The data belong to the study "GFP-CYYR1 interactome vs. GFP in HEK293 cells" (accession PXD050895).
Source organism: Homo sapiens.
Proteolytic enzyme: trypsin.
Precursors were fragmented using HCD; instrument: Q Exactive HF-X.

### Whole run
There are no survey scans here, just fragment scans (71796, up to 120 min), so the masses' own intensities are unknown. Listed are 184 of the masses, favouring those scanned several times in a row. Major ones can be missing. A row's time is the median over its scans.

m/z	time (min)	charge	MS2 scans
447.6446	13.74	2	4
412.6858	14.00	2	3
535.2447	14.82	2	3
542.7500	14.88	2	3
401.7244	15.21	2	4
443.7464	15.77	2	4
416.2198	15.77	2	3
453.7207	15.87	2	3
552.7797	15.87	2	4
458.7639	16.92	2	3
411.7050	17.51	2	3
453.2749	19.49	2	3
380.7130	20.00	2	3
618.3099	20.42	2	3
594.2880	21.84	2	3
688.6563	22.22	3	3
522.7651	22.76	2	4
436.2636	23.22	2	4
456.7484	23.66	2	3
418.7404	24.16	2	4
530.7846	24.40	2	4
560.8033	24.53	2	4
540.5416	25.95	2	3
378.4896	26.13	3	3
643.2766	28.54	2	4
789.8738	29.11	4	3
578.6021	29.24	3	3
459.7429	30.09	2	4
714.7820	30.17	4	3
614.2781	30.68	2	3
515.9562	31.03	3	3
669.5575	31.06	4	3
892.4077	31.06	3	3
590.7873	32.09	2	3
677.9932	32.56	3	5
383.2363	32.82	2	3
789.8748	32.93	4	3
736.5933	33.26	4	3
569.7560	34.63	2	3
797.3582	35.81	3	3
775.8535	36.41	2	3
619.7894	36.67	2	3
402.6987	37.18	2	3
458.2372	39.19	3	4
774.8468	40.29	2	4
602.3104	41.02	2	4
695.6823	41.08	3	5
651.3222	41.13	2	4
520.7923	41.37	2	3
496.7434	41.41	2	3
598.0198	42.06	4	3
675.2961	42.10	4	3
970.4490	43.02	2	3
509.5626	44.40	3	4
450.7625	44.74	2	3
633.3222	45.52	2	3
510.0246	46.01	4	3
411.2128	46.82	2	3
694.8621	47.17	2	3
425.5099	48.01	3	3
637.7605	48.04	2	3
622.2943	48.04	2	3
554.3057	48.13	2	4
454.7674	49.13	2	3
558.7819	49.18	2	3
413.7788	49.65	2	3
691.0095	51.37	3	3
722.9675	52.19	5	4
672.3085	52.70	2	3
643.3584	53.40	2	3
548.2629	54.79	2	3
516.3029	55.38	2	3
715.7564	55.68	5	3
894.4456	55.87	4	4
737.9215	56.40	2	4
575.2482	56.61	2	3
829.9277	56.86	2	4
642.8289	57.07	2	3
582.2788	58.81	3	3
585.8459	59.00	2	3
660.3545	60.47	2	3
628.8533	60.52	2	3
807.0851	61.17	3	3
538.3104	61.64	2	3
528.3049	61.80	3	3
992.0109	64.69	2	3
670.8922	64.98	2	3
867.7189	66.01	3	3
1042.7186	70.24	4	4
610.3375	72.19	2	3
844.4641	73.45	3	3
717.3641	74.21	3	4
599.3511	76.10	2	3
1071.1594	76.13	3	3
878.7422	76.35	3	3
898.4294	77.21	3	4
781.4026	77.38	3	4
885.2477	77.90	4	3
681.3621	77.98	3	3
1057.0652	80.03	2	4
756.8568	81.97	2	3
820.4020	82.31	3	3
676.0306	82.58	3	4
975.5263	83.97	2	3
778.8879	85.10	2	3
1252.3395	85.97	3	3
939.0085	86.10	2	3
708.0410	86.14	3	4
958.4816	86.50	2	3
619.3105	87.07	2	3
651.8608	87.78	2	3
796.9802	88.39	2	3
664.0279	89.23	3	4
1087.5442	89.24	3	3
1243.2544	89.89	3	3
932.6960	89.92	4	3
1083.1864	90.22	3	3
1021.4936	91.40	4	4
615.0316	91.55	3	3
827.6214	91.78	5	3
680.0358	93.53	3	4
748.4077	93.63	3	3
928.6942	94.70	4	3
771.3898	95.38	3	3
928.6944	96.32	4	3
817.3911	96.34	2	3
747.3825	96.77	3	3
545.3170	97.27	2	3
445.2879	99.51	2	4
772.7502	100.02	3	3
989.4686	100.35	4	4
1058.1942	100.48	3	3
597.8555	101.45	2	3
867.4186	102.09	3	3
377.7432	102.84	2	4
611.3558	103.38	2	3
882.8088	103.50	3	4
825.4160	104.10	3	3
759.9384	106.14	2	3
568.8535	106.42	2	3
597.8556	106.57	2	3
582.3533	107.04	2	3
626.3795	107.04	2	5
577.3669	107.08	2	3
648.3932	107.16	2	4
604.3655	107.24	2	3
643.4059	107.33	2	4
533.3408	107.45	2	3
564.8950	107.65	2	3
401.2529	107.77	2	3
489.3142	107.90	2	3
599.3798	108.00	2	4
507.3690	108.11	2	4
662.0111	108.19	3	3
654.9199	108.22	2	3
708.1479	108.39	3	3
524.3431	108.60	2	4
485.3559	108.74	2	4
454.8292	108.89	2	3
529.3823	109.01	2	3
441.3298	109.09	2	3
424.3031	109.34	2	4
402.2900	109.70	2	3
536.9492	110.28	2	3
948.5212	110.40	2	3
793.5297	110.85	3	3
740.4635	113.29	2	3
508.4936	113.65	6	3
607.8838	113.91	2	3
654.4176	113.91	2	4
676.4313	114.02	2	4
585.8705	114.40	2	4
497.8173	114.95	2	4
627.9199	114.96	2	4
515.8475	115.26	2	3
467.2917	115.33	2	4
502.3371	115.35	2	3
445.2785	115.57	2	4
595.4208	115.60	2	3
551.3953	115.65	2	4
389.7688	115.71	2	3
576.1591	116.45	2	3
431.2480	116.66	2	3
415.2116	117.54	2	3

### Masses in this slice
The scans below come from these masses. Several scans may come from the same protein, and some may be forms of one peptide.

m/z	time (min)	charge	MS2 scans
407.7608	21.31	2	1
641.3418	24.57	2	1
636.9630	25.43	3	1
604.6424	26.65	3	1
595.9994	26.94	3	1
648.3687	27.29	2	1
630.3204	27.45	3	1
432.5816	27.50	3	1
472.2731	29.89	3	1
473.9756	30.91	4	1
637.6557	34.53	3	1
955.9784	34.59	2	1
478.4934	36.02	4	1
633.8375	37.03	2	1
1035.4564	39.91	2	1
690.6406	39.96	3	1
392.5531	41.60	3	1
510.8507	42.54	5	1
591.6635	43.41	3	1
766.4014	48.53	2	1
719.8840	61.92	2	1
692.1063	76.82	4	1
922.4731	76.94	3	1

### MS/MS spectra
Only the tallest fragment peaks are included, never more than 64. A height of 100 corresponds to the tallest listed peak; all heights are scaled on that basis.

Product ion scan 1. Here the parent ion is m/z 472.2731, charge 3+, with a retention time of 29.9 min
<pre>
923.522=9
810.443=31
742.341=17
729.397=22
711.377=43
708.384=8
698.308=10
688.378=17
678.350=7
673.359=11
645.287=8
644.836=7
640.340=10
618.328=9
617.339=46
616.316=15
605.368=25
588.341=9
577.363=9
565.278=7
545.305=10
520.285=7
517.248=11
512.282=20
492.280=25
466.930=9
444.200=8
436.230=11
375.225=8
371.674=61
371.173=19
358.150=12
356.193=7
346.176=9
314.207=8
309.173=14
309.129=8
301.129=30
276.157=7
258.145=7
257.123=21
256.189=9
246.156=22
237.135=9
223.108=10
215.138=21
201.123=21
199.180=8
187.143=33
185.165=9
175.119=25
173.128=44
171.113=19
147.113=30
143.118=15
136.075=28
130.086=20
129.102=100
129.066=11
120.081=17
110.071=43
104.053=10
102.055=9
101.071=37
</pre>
Marked peaks: 147.113 [y(1)], 276.157 [y(2)], 375.225 [y(3)], 512.282 [y(4)], 640.340 [y(5)], 711.377 [y(6)], 356.193 [y(6)++], 810.443 [y(7)], 923.522 [y(8)], 492.280 [b(4)], 605.368 [b(5)], 129.102 [y(1)-H2O], 130.086 [y(1)-NH3], 258.145 [y(2)-H2O], 588.341 [b(5)-NH3], 314.207 [int SLI], 436.230 [int VAQH], 101.071 [imm. Q], 102.055 [imm. E], 110.071 [imm. H], 136.075 [imm. Y]
Peptide call: KYSLIVAQHVEK (confidence 99%)

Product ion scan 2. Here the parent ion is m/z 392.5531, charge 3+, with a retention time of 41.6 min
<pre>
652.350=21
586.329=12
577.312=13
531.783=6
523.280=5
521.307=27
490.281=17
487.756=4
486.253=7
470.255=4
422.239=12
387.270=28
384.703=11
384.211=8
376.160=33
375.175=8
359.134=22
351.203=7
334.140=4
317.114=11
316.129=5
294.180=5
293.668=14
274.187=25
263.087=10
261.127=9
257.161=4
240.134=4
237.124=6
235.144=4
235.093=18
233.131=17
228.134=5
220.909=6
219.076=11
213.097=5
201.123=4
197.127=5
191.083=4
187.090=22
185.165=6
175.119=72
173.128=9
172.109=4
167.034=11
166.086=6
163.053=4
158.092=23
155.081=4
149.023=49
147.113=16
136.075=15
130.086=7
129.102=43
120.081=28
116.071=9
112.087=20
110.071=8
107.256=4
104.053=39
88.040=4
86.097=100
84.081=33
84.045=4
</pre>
Marked peaks: 175.119 [y(1)], 274.187 [y(2)], 387.270 [y(3)], 490.281 [y(4)], 577.312 [y(5)], 531.783 [y(9)++], 158.092 [y(1)-NH3], 257.161 [y(2)-NH3], 486.253 [int KELD], 84.045 [imm. E-H2O], 84.081 [imm. K-NH3], 86.097 [imm. L/I], 88.040 [imm. D], 112.087 [imm. R-NH3]
Peptide call: IKELDSCLVR (confidence 99%)
Another precursor seems to contribute: MMVAGFK/2 at m/z 392.20, with 147.113 [y(1)], 263.087 [b(2)], 294.180 [y(2)], 351.203 [y(3)], 422.239 [y(4)], 521.307 [y(5)], 652.350 [y(6)]

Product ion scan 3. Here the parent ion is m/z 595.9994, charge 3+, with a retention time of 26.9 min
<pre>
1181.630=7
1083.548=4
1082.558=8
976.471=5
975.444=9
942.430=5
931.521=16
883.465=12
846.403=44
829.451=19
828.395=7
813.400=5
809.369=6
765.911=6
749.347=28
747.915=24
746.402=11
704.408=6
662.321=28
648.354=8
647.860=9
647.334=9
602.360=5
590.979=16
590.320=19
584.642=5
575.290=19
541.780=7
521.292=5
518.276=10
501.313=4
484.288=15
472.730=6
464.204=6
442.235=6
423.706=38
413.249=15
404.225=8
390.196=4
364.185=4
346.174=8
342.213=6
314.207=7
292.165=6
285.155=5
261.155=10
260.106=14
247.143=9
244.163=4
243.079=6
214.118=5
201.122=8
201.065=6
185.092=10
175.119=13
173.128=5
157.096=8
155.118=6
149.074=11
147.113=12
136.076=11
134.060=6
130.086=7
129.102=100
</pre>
Against scan 1, this peptide measures about 371.18 Da heavier. Shared peaks include that scan's y(1). Moved by the same mass, divided by the ion's charge: that scan's y(2) to 647.334 (y(6) here), y(3) to 746.402 (y(7) here), y(4) to 883.465 (y(8) here), y(6) to 1082.558 (y(10) here), y(6)++ to 541.780 (y(10)++ here).
Marked peaks: 147.113 [y(1)], 261.155 [y(3)], 390.196 [y(4)], 647.334 [y(6)], 746.402 [y(7)], 883.465 [y(8)], 442.235 [y(8)++], 1082.558 [y(10)], 541.780 [y(10)++], 1181.630 [y(11)], 647.860 [y(12)++], 704.408 [y(13)++], 747.915 [y(14)++], 829.451 [y(15)++], 292.165 [b(2)], 129.102 [y(1)-H2O], 130.086 [y(1)-NH3], 590.320 [p-NH3+++], 314.207 [int SLI], 346.174 [int YSL-H2O], 364.185 [int YSL], 136.076 [imm. Y]
Peptide call: KYSLIVAQHVEKEGGK (confidence 99%)

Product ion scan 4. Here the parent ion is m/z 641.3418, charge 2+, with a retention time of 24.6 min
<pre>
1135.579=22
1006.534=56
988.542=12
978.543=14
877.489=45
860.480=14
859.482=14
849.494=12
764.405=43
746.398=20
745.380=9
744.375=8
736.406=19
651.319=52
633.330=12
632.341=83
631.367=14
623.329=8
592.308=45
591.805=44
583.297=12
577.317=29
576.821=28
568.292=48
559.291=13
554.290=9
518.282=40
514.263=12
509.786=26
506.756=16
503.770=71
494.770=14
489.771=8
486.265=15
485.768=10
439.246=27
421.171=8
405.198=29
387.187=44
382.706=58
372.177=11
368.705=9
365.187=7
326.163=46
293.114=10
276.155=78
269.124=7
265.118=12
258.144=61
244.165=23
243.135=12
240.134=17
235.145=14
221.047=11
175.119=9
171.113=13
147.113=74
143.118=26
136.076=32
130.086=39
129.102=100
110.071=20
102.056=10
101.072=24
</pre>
Marked peaks: 147.113 [y(1)], 276.155 [y(2)], 405.198 [y(3)], 518.282 [y(4)], 631.367 [y(5)], 576.821 [y(9)++], 514.263 [b(4)], 651.319 [b(5)], 326.163 [b(5)++], 764.405 [b(6)], 382.706 [b(6)++], 877.489 [b(7)], 439.246 [b(7)++], 1006.534 [b(8)], 503.770 [b(8)++], 1135.579 [b(9)], 568.292 [b(9)++], 129.102 [y(1)-H2O], 130.086 [y(1)-NH3], 258.144 [y(2)-H2O], 387.187 [y(3)-H2O], 489.771 [y(8)-H2O++], 269.124 [b(2)-NH3], 746.398 [b(6)-H2O], 859.482 [b(7)-H2O], 102.056 [a(1)], 486.265 [a(4)], 623.329 [a(5)], 736.406 [a(6)], 849.494 [a(7)], 978.543 [a(8)], 632.341 [p-H2O++], 243.135 [int LE], 372.177 [int LEE], 110.071 [imm. H], 860.480 [b(7)-H2O iso1]
Peptide call: EREVHILEEK (confidence 99%)

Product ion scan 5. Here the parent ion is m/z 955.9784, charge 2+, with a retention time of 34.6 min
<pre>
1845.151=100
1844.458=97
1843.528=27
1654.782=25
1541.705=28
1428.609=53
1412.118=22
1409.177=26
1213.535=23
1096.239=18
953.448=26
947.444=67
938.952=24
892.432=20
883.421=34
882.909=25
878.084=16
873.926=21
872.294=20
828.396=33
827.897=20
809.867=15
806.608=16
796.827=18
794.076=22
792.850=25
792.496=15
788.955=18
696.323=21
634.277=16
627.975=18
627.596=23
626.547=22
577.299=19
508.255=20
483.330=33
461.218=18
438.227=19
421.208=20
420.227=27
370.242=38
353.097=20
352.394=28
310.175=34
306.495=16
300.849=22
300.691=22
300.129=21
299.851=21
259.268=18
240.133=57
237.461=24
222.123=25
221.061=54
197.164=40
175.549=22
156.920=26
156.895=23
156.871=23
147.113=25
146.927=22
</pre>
Marked peaks: 147.113 [y(1)], 310.175 [y(2)], 438.227 [y(3)], 696.323 [y(5)], 953.448 [y(7)], 1213.535 [y(9)], 1428.609 [y(11)], 1541.705 [y(12)], 1654.782 [y(13)], 827.897 [y(13)++], 370.242 [b(3)], 483.330 [b(4)], 882.909 [b(14)++], 421.208 [y(3)-NH3], 883.421 [y(14)-NH3++], 240.133 [b(2)-NH3], 873.926 [b(14)-H2O++], 947.444 [p-NH3++], 828.396 [y(13)++ iso1]
Peptide call: KQLLSQMEEKEEQYK (confidence 99%)

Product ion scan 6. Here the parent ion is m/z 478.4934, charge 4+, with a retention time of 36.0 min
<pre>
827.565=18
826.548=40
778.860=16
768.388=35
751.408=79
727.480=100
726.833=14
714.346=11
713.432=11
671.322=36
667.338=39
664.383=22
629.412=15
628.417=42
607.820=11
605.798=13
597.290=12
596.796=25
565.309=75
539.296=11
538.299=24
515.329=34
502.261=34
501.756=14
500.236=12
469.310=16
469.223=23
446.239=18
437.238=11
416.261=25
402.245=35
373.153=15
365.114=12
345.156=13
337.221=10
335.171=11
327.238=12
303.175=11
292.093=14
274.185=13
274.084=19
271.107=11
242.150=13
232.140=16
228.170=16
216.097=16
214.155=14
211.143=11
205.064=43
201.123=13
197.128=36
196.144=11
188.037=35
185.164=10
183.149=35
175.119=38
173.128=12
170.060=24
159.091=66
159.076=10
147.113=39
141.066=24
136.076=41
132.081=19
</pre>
Marked peaks: 147.113 [y(1)], 605.798 [y(9)++], 671.322 [y(10)++], 778.860 [y(12)++], 242.150 [b(2)], 596.796 [y(9)-H2O++], 597.290 [y(9)-NH3++], 726.833 [y(11)-NH3++], 337.221 [b(3)-H2O], 214.155 [a(2)], 327.238 [a(3)], 136.076 [imm. Y]
Peptide call: QLLSQMEEKEEQYKK (confidence 90%)

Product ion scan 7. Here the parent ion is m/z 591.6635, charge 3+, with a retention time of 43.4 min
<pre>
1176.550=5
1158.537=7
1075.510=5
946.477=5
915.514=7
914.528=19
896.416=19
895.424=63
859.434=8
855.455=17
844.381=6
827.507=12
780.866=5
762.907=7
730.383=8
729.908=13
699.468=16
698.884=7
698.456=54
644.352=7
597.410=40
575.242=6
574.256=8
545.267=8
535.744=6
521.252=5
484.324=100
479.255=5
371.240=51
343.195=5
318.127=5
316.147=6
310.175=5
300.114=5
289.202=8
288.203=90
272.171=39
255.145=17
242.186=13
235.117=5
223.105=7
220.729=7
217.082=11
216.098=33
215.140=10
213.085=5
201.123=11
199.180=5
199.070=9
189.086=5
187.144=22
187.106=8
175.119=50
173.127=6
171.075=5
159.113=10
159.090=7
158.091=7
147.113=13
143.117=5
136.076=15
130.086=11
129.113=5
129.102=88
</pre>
Marked peaks: 175.119 [y(1)], 272.171 [y(2)], 371.240 [y(3)], 484.324 [y(4)], 597.410 [y(5)], 698.456 [y(6)], 827.507 [y(7)], 914.528 [y(8)], 242.186 [b(2)], 946.477 [b(9)], 158.091 [y(1)-NH3], 255.145 [y(2)-NH3], 318.127 [int SET], 129.113 [imm. R]
Peptide call: LKSVESSQSETLIVPR (confidence 98%)

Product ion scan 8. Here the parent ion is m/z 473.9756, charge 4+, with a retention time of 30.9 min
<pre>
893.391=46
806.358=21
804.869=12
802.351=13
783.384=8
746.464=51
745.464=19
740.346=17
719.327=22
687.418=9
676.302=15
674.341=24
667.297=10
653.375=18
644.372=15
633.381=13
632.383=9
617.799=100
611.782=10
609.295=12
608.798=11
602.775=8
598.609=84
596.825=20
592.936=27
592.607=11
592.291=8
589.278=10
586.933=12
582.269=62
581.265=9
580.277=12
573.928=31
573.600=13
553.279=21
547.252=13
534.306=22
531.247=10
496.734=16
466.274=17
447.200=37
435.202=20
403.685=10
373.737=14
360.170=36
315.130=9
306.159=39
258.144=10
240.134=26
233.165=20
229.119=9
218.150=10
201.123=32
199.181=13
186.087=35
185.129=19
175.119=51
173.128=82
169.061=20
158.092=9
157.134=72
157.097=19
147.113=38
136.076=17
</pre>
Marked peaks: 175.119 [y(1)], 306.159 [y(2)], 435.202 [y(3)], 582.269 [y(4)], 719.327 [y(5)], 360.170 [y(5)++], 806.358 [y(6)], 403.685 [y(6)++], 893.391 [y(7)], 447.200 [y(7)++], 496.734 [y(8)++], 547.252 [y(9)++], 611.782 [y(10)++], 676.302 [y(11)++], 740.346 [y(12)++], 804.869 [y(13)++], 598.609 [y(15)+++], 157.097 [b(2)], 573.600 [b(15)+++], 158.092 [y(1)-NH3], 602.775 [y(10)-H2O++], 667.297 [y(11)-H2O++], 315.130 [int GQE]
Peptide call: VGQEKEETVSSHFEMR (confidence 99%)

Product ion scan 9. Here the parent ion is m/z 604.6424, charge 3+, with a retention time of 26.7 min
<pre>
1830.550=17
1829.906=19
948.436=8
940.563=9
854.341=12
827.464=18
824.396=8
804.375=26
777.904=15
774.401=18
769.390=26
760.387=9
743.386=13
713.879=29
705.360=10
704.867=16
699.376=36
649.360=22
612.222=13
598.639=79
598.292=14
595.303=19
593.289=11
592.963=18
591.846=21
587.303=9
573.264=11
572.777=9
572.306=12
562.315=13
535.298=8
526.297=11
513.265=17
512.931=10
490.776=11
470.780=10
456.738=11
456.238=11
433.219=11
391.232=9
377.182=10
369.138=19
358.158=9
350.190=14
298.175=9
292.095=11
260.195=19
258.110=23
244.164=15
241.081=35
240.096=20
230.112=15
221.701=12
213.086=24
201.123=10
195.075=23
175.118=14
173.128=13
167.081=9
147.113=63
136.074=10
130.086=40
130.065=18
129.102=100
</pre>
Marked peaks: 147.113 [y(1)], 260.195 [y(2)], 562.315 [y(5)], 699.376 [y(6)], 350.190 [y(6)++], 827.464 [y(7)], 940.563 [y(8)], 470.780 [y(8)++], 535.298 [y(9)++], 591.846 [y(10)++], 649.360 [y(11)++], 713.879 [y(12)++], 777.904 [y(13)++], 258.110 [b(2)], 129.102 [y(1)-H2O], 130.086 [y(1)-NH3], 526.297 [y(9)-H2O++], 704.867 [y(12)-H2O++], 705.360 [y(12)-NH3++], 769.390 [y(13)-NH3++], 240.096 [b(2)-H2O], 241.081 [b(2)-NH3], 369.138 [b(3)-NH3], 612.222 [b(5)-H2O], 854.341 [b(7)-H2O], 824.396 [b(14)-H2O++], 230.112 [a(2)], 598.639 [p-H2O+++], 358.158 [int EDL]
Peptide call: QEQEDLELKHNSTLK (confidence 99%)

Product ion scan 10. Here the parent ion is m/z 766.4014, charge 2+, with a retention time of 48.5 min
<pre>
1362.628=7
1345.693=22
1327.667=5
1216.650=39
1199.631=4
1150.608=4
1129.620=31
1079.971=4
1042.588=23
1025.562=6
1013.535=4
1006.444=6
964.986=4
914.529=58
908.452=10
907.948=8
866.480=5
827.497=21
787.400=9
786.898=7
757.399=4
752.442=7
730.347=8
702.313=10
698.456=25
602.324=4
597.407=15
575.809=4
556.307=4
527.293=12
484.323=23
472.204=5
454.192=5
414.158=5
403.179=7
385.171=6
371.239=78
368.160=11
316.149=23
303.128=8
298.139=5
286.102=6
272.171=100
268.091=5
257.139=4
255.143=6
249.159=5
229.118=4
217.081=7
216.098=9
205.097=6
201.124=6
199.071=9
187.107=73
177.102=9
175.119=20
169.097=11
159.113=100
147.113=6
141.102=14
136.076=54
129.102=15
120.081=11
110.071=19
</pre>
Compared with scan 7, the neutral mass is about 241.18 Da lighter. Recurring here: scan 7's y(1), y(2), y(3), y(4), y(5), y(6), y(7) and y(8).
Marked peaks: 175.119 [y(1)], 272.171 [y(2)], 371.239 [y(3)], 484.323 [y(4)], 597.407 [y(5)], 698.456 [y(6)], 827.497 [y(7)], 914.529 [y(8)], 1042.588 [y(9)], 1129.620 [y(10)], 1216.650 [y(11)], 1345.693 [y(12)], 187.107 [b(2)], 316.149 [b(3)], 403.179 [b(4)], 255.143 [y(2)-NH3], 1025.562 [y(9)-NH3], 556.307 [y(10)-H2O++], 1199.631 [y(11)-NH3], 169.097 [b(2)-H2O], 298.139 [b(3)-H2O], 385.171 [b(4)-H2O], 472.204 [b(5)-H2O], 159.113 [a(2)], 757.399 [p-H2O++], 199.071 [int ES-H2O], 201.124 [int VE-CO], 216.098 [int SQ], 217.081 [int ES], 229.118 [int VE], 303.128 [int SSQ]
Peptide call: SVESSQSETLIVPR (confidence 99%)

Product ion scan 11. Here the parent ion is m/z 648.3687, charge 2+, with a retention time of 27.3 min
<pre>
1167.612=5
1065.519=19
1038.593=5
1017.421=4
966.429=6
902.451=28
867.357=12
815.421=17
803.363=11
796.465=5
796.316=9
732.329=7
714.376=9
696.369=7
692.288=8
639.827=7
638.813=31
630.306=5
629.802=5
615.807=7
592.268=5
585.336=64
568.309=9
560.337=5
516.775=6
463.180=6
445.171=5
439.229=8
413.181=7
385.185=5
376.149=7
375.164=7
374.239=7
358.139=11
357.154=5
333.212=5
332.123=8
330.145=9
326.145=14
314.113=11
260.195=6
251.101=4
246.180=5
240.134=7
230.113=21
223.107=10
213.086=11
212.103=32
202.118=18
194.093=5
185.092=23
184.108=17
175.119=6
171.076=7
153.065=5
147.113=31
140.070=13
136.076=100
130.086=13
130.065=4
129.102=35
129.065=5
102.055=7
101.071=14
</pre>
Marked peaks: 147.113 [y(1)], 246.180 [y(2)], 333.212 [y(3)], 560.337 [y(5)], 796.465 [y(7)], 1038.593 [y(9)], 129.102 [y(1)-H2O], 130.086 [y(1)-NH3], 240.134 [b(2)-H2O], 516.775 [b(9)-H2O++], 102.055 [imm. E]
Peptide call: KELEHVNLSVK (confidence 90%)
Another precursor seems to contribute: QTYSTEPNNLK/2 at m/z 647.82, with 230.113 [b(2)], 260.195 [y(2)], 374.239 [y(3)], 585.336 [y(5)], 714.376 [y(6)], 815.421 [y(7)], 902.451 [y(8)], 1065.519 [y(9)]

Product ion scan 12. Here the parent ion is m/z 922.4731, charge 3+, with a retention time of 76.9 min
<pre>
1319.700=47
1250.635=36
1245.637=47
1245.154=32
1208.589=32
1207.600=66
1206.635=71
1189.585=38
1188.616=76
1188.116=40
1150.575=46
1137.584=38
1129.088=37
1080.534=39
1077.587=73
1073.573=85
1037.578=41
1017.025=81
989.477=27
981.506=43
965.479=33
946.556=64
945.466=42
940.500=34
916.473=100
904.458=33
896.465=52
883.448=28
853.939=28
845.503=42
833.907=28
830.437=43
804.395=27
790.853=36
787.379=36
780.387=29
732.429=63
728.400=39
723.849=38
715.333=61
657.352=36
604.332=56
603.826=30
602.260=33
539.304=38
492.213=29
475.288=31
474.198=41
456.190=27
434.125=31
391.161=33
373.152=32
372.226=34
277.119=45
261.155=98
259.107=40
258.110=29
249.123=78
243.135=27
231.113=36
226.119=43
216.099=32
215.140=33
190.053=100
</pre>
Marked peaks: 261.155 [y(2)], 475.288 [y(4)], 604.332 [y(5)], 732.429 [y(6)], 845.503 [y(7)], 946.556 [y(8)], 1077.587 [y(9)], 539.304 [y(9)++], 1206.635 [y(10)], 603.826 [y(10)++], 1319.700 [y(11)], 981.506 [y(16)++], 1017.025 [y(17)++], 1073.573 [y(18)++], 1137.584 [y(19)++], 1188.116 [y(20)++], 1245.154 [y(21)++], 830.437 [y(21)+++], 277.119 [b(2)], 391.161 [b(3)], 492.213 [b(4)], 804.395 [b(7)], 1189.585 [b(10)], 723.849 [b(12)++], 780.387 [b(13)++], 1188.616 [y(10)-H2O], 1129.088 [y(19)-NH3++], 259.107 [b(2)-H2O], 373.152 [b(3)-H2O], 474.198 [b(4)-H2O], 602.260 [b(5)-H2O], 715.333 [b(6)-H2O], 249.123 [a(2)], 916.473 [p-H2O+++], 215.140 [int TI], 216.099 [int NT], 243.135 [int EL], 258.110 [int EQ]
Peptide call: EFNTQLAQKEQELEMTIKETINK (confidence 99%)

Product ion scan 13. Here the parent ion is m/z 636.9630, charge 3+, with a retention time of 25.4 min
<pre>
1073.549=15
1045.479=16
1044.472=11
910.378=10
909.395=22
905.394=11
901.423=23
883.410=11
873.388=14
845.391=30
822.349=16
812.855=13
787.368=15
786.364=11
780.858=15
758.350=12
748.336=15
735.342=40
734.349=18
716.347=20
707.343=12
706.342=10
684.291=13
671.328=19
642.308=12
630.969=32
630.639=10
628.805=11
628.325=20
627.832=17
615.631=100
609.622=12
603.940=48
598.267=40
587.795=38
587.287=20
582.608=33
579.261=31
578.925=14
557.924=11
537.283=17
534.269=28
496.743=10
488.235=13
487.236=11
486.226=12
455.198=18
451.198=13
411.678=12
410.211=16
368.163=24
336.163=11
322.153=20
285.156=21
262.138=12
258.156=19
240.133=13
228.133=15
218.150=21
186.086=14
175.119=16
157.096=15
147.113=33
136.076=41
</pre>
Compared with scan 8, this peptide measures about 15.99 Da heavier. The peaks in common include that scan's b(2) and y(1). Moved by the same mass, divided by the ion's charge: scan 8's y(2) to 322.153, y(3) to 451.198, y(4) to 598.267, y(5)++ to 368.163, y(6) to 822.349.
Marked peaks: 175.119 [y(1)], 322.153 [y(2)], 451.198 [y(3)], 598.267 [y(4)], 368.163 [y(5)++], 822.349 [y(6)], 411.678 [y(6)++], 909.395 [y(7)], 455.198 [y(7)++], 684.291 [y(11)++], 748.336 [y(12)++], 812.855 [y(13)++], 905.394 [y(15)++], 603.940 [y(15)+++], 157.096 [b(2)], 285.156 [b(3)], 671.328 [b(6)], 336.163 [b(6)++], 901.423 [b(8)], 258.156 [y(2)-CH4SO], 758.350 [y(6)-CH4SO], 845.391 [y(7)-CH4SO], 716.347 [y(12)-CH4SO++], 883.410 [b(8)-H2O], 579.261 [b(11)-NH3++], 615.631 [p-CH4SO+++], 630.969 [p-H2O+++], 488.235 [int KEET]
Peptide call: VGQEKEETVSSHFEM(ox)R (confidence 99%)

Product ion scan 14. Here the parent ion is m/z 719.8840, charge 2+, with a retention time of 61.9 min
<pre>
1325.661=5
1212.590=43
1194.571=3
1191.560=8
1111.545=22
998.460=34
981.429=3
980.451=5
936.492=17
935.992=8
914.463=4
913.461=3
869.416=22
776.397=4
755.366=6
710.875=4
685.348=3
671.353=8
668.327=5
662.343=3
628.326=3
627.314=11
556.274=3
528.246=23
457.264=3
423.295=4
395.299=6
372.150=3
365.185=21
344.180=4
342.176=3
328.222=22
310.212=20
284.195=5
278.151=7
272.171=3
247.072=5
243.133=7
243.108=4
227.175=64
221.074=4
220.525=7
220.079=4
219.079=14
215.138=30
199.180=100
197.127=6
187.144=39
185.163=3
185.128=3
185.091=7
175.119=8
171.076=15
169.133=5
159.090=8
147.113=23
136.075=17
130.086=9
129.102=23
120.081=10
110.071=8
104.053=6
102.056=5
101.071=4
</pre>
Marked peaks: 147.113 [y(1)], 278.151 [y(2)], 365.185 [y(3)], 528.246 [y(4)], 627.314 [y(5)], 755.366 [y(6)], 869.416 [y(7)], 998.460 [y(8)], 1111.545 [y(9)], 556.274 [y(9)++], 1212.590 [y(10)], 1325.661 [y(11)], 227.175 [b(2)], 328.222 [b(3)], 129.102 [y(1)-H2O], 130.086 [y(1)-NH3], 980.451 [y(8)-H2O], 981.429 [y(8)-NH3], 1194.571 [y(10)-H2O], 310.212 [b(3)-H2O], 423.295 [b(4)-H2O], 199.180 [a(2)], 710.875 [p-H2O++], 187.144 [int LT-CO], 197.127 [int LT-H2O], 215.138 [int LT], 219.079 [int SM], 243.108 [int NQ], 243.133 [int LE], 342.176 [int NQV], 344.180 [int TLE], 372.150 [int ENQ], 457.264 [int LTLE], 101.071 [imm. Q], 102.056 [imm. E], 104.053 [imm. M], 136.075 [imm. Y]
Peptide call: ILTLENQVYSMK (confidence 99%)

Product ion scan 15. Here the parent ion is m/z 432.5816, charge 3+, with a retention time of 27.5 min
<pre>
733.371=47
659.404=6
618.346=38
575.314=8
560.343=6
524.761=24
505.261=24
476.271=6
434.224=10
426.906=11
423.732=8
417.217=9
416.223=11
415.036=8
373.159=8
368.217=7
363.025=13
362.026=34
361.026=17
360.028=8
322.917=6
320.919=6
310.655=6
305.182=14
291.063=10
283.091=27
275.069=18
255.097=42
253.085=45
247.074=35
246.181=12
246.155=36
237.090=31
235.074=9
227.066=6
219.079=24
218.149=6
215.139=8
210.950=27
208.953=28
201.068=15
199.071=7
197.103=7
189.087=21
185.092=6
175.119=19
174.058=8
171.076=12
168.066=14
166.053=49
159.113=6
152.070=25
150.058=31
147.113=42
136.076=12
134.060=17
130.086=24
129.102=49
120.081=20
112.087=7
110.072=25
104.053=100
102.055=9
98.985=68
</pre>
The same neutral mass as scan 11, at another charge and at about the same time. The peaks in common include that scan's y(1), y(2) and y(5).
Marked peaks: 147.113 [y(1)], 246.181 [y(2)], 560.343 [y(5)], 659.404 [y(6)], 575.314 [b(10)++], 129.102 [y(1)-H2O], 130.086 [y(1)-NH3], 215.139 [y(4)-NH3++], 310.655 [b(5)-NH3++], 417.217 [b(7)-NH3++], 426.906 [p-NH3+++], 102.055 [imm. E], 110.072 [imm. H]
Peptide call: KELEHVNLSVK (confidence 90%)
Another precursor seems to contribute: MDLAESAK/2 at m/z 432.71, with 218.149 [y(2)], 247.074 [b(2)], 305.182 [y(3)], 434.224 [y(4)], 505.261 [y(5)], 618.346 [y(6)], 733.371 [y(7)]

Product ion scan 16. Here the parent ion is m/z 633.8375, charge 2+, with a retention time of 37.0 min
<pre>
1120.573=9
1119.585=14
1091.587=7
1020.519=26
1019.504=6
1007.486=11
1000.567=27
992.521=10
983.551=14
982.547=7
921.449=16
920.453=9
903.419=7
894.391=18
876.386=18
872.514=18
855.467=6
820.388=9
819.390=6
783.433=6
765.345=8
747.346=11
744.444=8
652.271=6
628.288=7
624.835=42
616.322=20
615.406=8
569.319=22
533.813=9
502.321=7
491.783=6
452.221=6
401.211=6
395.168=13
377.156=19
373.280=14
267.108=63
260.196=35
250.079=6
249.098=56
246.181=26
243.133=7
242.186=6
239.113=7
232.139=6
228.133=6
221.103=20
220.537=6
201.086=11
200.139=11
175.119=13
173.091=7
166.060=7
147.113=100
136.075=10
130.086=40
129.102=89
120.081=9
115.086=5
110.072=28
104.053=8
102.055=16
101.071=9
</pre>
Marked peaks: 147.113 [y(1)], 260.196 [y(2)], 373.280 [y(3)], 502.321 [y(4)], 615.406 [y(5)], 744.444 [y(6)], 872.514 [y(7)], 1000.567 [y(8)], 569.319 [y(9)++], 267.108 [b(2)], 395.168 [b(3)], 652.271 [b(5)], 765.345 [b(6)], 894.391 [b(7)], 1007.486 [b(8)], 1120.573 [b(9)], 129.102 [y(1)-H2O], 130.086 [y(1)-NH3], 242.186 [y(2)-H2O], 855.467 [y(7)-NH3], 982.547 [y(8)-H2O], 983.551 [y(8)-NH3], 491.783 [y(8)-H2O++], 249.098 [b(2)-H2O], 377.156 [b(3)-H2O], 747.346 [b(6)-H2O], 876.386 [b(7)-H2O], 102.055 [a(1)], 239.113 [a(2)], 624.835 [p-H2O++], 243.133 [int EL], 101.071 [imm. Q], 110.072 [imm. H]
Peptide call: EHQQELEILK (confidence 99%)

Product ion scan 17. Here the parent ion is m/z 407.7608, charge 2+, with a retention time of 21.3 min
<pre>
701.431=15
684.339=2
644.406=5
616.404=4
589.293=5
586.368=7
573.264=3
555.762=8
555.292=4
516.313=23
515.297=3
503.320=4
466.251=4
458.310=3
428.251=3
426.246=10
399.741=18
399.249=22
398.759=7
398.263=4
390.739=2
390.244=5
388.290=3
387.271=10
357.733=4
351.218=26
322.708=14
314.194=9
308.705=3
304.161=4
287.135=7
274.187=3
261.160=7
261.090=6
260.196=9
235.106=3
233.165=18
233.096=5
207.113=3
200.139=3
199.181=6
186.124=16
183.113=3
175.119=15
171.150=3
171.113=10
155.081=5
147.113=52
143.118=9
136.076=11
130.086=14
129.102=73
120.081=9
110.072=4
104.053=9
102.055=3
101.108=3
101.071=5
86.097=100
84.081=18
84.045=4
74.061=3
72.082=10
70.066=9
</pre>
Marked peaks: 175.119 [y(1)], 274.187 [y(2)], 387.271 [y(3)], 516.313 [y(4)], 644.406 [y(5)], 322.708 [y(5)++], 701.431 [y(6)], 351.218 [y(6)++], 171.113 [b(2)], 428.251 [b(4)], 314.194 [y(5)-NH3++], 143.118 [a(2)], 398.759 [p-H2O++], 399.249 [p-NH3++], 186.124 [int GK], 72.082 [imm. V], 84.045 [imm. E-H2O], 84.081 [imm. K-NH3], 86.097 [imm. L/I], 101.108 [imm. K], 102.055 [imm. E]
Peptide call: LGKEIVR (confidence 90%)

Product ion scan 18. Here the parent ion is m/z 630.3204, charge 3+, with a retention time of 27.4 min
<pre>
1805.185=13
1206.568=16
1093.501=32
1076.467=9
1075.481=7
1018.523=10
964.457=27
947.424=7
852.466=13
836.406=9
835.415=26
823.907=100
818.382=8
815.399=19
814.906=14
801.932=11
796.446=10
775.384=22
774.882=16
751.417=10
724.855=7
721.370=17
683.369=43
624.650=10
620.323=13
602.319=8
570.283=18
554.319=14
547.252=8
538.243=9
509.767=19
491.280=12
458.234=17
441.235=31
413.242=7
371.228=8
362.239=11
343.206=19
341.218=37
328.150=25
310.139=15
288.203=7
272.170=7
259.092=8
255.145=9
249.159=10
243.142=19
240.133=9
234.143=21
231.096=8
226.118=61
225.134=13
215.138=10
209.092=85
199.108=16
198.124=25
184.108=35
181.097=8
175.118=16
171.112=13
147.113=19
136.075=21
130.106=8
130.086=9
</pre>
Marked peaks: 147.113 [y(1)], 234.143 [y(2)], 362.239 [y(3)], 491.280 [y(4)], 620.323 [y(5)], 721.370 [y(6)], 835.415 [y(7)], 964.457 [y(8)], 1093.501 [y(9)], 547.252 [y(9)++], 1206.568 [y(10)], 724.855 [y(12)++], 775.384 [y(13)++], 823.907 [y(14)++], 243.142 [b(2)], 570.283 [b(5)], 683.369 [b(6)], 796.446 [b(7)], 130.086 [y(1)-NH3], 602.319 [y(5)-H2O], 818.382 [y(7)-NH3], 947.424 [y(8)-NH3], 1075.481 [y(9)-H2O], 1076.467 [y(9)-NH3], 538.243 [y(9)-H2O++], 814.906 [y(14)-H2O++], 815.399 [y(14)-NH3++], 225.134 [b(2)-H2O], 226.118 [b(2)-NH3], 624.650 [p-NH3+++], 171.112 [int PT-CO], 181.097 [int PT-H2O], 199.108 [int PT], 231.096 [int TE], 259.092 [int EE], 310.139 [int PTE-H2O], 328.150 [int PTE], 441.235 [int PTEL], 554.319 [int PTELL]
Peptide call: NKPTELLEENTEEKSK (confidence 99%)

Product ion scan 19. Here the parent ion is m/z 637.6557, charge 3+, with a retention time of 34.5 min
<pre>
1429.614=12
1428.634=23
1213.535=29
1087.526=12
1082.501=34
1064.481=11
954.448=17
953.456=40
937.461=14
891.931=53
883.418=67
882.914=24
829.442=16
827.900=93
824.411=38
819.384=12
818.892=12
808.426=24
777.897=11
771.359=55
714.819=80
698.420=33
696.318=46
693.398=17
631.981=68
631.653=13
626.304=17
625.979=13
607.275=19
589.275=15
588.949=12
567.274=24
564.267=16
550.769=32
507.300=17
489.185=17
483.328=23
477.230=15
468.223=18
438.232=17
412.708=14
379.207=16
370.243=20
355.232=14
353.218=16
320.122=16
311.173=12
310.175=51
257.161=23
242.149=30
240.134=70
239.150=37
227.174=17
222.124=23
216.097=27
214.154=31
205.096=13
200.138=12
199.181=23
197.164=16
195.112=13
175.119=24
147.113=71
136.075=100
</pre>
The same neutral mass as scan 5, at another charge and at about the same time. The peaks in common include that scan's y(1), y(2), y(3), y(5), y(7), y(9), y(11) and y(13)++.
Marked peaks: 147.113 [y(1)], 310.175 [y(2)], 438.232 [y(3)], 567.274 [y(4)], 696.318 [y(5)], 824.411 [y(6)], 412.708 [y(6)++], 953.456 [y(7)], 477.230 [y(7)++], 1082.501 [y(8)], 1213.535 [y(9)], 607.275 [y(9)++], 1428.634 [y(11)], 714.819 [y(11)++], 771.359 [y(12)++], 827.900 [y(13)++], 891.931 [y(14)++], 257.161 [b(2)], 370.243 [b(3)], 483.328 [b(4)], 698.420 [b(6)], 1087.526 [b(9)], 882.914 [b(14)++], 468.223 [y(7)-H2O++], 1064.481 [y(8)-H2O], 818.892 [y(13)-H2O++], 819.384 [y(13)-NH3++], 883.418 [y(14)-NH3++], 239.150 [b(2)-H2O], 240.134 [b(2)-NH3], 353.218 [b(3)-NH3], 631.653 [p-H2O+++], 631.981 [p-NH3+++], 199.181 [int LL-CO], 214.154 [int QL-CO], 216.097 [int SQ], 227.174 [int LL], 242.149 [int QL], 355.232 [int QLL], 136.075 [imm. Y]
Peptide call: KQLLSQMEEKEEQYK (confidence 99%)

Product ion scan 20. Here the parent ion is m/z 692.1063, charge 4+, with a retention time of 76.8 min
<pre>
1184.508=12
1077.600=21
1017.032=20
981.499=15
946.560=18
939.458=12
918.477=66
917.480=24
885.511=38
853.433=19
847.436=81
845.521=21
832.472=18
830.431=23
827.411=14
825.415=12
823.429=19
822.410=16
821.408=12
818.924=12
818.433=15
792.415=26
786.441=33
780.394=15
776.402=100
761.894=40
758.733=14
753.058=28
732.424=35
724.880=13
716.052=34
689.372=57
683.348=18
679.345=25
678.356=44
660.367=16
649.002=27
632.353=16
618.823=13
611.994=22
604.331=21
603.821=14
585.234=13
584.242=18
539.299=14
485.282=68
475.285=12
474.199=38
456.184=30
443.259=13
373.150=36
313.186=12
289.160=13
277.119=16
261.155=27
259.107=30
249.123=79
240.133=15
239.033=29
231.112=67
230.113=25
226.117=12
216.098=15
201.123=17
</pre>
The same neutral mass as scan 12, at another charge and at about the same time. The peaks in common include scan 12's y(7), y(8), y(9), y(9)++, y(10)++, y(16)++, y(17)++ and y(21)+++.
Marked peaks: 261.155 [y(2)], 475.285 [y(4)], 604.331 [y(5)], 732.424 [y(6)], 845.521 [y(7)], 946.560 [y(8)], 1077.600 [y(9)], 539.299 [y(9)++], 603.821 [y(10)++], 660.367 [y(11)++], 724.880 [y(12)++], 853.433 [y(14)++], 917.480 [y(15)++], 611.994 [y(15)+++], 981.499 [y(16)++], 1017.032 [y(17)++], 678.356 [y(17)+++], 716.052 [y(18)+++], 758.733 [y(19)+++], 792.415 [y(20)+++], 830.431 [y(21)+++], 277.119 [b(2)], 780.394 [b(13)++], 259.107 [b(2)-H2O], 373.150 [b(3)-H2O], 474.199 [b(4)-H2O], 249.123 [a(2)], 313.186 [int QLA]
Peptide call: EFNTQLAQKEQELEMTIKETINK (confidence 99%)

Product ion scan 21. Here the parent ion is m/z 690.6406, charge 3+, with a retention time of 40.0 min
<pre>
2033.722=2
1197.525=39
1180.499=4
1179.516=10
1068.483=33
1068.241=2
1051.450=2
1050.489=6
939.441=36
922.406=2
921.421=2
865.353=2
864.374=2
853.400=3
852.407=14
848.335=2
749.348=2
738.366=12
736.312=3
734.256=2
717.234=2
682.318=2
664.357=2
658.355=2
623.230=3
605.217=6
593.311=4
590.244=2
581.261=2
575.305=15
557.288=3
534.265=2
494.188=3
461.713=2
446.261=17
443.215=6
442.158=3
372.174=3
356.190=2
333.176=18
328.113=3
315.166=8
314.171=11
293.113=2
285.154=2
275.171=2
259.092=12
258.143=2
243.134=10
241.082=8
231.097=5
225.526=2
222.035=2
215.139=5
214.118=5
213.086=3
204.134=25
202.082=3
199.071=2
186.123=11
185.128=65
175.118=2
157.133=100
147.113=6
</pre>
Marked peaks: 147.113 [y(1)], 275.171 [y(2)], 534.265 [y(5)], 864.374 [y(8)], 214.118 [b(2)], 285.154 [b(3)], 356.190 [b(4)], 749.348 [b(7)], 258.143 [y(2)-NH3], 186.123 [a(2)]
Peptide call: NVAAYTEQEEADSQGCVQK (confidence 90%)
Another precursor seems to contribute: ALEESNYELEGK/2 at m/z 691.33, with 185.128 [b(2)], 204.134 [y(2)], 314.171 [b(3)], 333.176 [y(3)], 446.261 [y(4)], 738.366 [y(6)], 852.407 [y(7)], 939.441 [y(8)], 1068.483 [y(9)], 1197.525 [y(10)]

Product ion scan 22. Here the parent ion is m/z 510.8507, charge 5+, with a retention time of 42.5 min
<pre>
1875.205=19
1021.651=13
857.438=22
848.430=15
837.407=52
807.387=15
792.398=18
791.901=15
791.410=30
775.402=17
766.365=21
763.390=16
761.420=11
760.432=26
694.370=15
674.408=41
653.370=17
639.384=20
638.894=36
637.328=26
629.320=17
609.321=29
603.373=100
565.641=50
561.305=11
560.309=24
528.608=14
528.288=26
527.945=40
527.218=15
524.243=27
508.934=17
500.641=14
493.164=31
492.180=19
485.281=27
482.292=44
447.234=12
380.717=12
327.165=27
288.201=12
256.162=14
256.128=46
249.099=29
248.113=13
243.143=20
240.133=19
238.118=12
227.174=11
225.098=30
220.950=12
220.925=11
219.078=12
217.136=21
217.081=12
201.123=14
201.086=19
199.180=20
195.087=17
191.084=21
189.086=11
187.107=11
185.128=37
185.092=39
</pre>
Marked peaks: 694.370 [y(11)++], 508.934 [y(12)+++], 791.410 [y(13)++], 527.945 [y(13)+++], 565.641 [y(14)+++], 609.321 [y(15)+++], 629.320 [y(10)-NH3++], 248.113 [b(2)-H2O], 249.099 [b(2)-NH3], 189.086 [b(3)-H2O++], 492.180 [b(4)-H2O], 493.164 [b(4)-NH3]
Peptide call: QHEDQSMIGHLQEELEEKNKK (confidence 90%)

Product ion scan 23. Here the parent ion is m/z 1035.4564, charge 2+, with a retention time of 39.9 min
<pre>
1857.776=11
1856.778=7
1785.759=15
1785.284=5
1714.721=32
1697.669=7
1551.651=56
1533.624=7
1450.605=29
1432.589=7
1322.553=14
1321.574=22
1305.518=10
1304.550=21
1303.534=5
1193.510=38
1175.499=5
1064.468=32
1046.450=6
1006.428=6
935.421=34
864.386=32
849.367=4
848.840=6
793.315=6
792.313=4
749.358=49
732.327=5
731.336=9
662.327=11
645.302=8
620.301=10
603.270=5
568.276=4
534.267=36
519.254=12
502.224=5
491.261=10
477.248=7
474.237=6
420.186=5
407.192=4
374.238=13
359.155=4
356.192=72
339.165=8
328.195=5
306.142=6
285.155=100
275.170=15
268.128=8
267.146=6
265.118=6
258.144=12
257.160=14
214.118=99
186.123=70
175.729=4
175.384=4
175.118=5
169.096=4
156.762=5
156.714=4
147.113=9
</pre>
The same neutral mass as scan 21, at another charge and at about the same time. Shared peaks include scan 21's b(2), b(3), b(4), y(1), y(2), y(5) and y(8).
Marked peaks: 147.113 [y(1)], 275.170 [y(2)], 374.238 [y(3)], 477.248 [y(4)], 534.267 [y(5)], 662.327 [y(6)], 864.386 [y(8)], 935.421 [y(9)], 1064.468 [y(10)], 1193.510 [y(11)], 1450.605 [y(13)], 1551.651 [y(14)], 1714.721 [y(15)], 1785.759 [y(16)], 1856.778 [y(17)], 214.118 [b(2)], 285.155 [b(3)], 356.192 [b(4)], 519.254 [b(5)], 620.301 [b(6)], 258.144 [y(2)-NH3], 645.302 [y(6)-NH3], 1046.450 [y(10)-H2O], 1175.499 [y(11)-H2O], 1432.589 [y(13)-H2O], 267.146 [b(3)-H2O], 268.128 [b(3)-NH3], 339.165 [b(4)-NH3], 502.224 [b(5)-NH3], 603.270 [b(6)-NH3], 731.336 [b(7)-H2O], 732.327 [b(7)-NH3], 1303.534 [b(12)-H2O], 186.123 [a(2)], 257.160 [a(3)], 328.195 [a(4)], 491.261 [a(5)], 265.118 [int YT], 306.142 [int AAY], 359.155 [int TEQ], 407.192 [int AAYT], 1857.776 [y(17) iso1]
Peptide call: NVAAYTEQEEADSQGCVQK (confidence 99%)

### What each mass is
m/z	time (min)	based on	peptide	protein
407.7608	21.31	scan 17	LGKEIVR	GOLGA4
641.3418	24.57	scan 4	EREVHILEEK	GOLGA4
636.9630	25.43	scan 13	VGQEKEETVSSHFEM(ox)R	GOLGA4
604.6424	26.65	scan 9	QEQEDLELKHNSTLK	GOLGA4
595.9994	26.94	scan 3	KYSLIVAQHVEKEGGK	GOLGA4
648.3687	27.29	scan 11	KELEHVNLSVK	GOLGA4
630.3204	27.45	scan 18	NKPTELLEENTEEKSK	GOLGA4
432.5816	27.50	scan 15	KELEHVNLSVK	GOLGA4
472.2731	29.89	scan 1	KYSLIVAQHVEK	GOLGA4
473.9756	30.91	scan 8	VGQEKEETVSSHFEMR	GOLGA4
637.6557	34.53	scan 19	KQLLSQMEEKEEQYK	GOLGA4
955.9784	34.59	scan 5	KQLLSQMEEKEEQYK	GOLGA4
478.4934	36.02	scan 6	QLLSQMEEKEEQYKK	GOLGA4
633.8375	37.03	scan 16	EHQQELEILK	GOLGA4
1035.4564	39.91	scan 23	NVAAYTEQEEADSQGCVQK	GOLGA4
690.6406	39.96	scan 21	NVAAYTEQEEADSQGCVQK	GOLGA4
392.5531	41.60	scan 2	IKELDSCLVR	GOLGA4
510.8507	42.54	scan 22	QHEDQSMIGHLQEELEEKNKK	GOLGA4
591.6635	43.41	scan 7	LKSVESSQSETLIVPR	GOLGA4
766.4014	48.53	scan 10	SVESSQSETLIVPR	GOLGA4
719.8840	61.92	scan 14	ILTLENQVYSMK	GOLGA4
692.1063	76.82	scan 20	EFNTQLAQKEQELEMTIKETINK	GOLGA4
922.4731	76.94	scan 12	EFNTQLAQKEQELEMTIKETINK	GOLGA4

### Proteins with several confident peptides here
- Scans 1, 2, 3, 4, 5, 6, 7, 8, 9, 10, 11, 12, 13, 14, 15, 16, 17, 18, 19, 20, 21, 22 and 23: 18 peptides of Golgin subfamily A member 4 (GOLGA4, Q13439). These scans cover residues 1587-1598, 1606-1616, 1653-1668, 1685-1710, 1714-1732, 1755-1770, 1787-1822, 1856-1865, 1894-1909, 1942-1948, 1959-1968, 1981-1995 and 2000-2022 of its 2230 residues.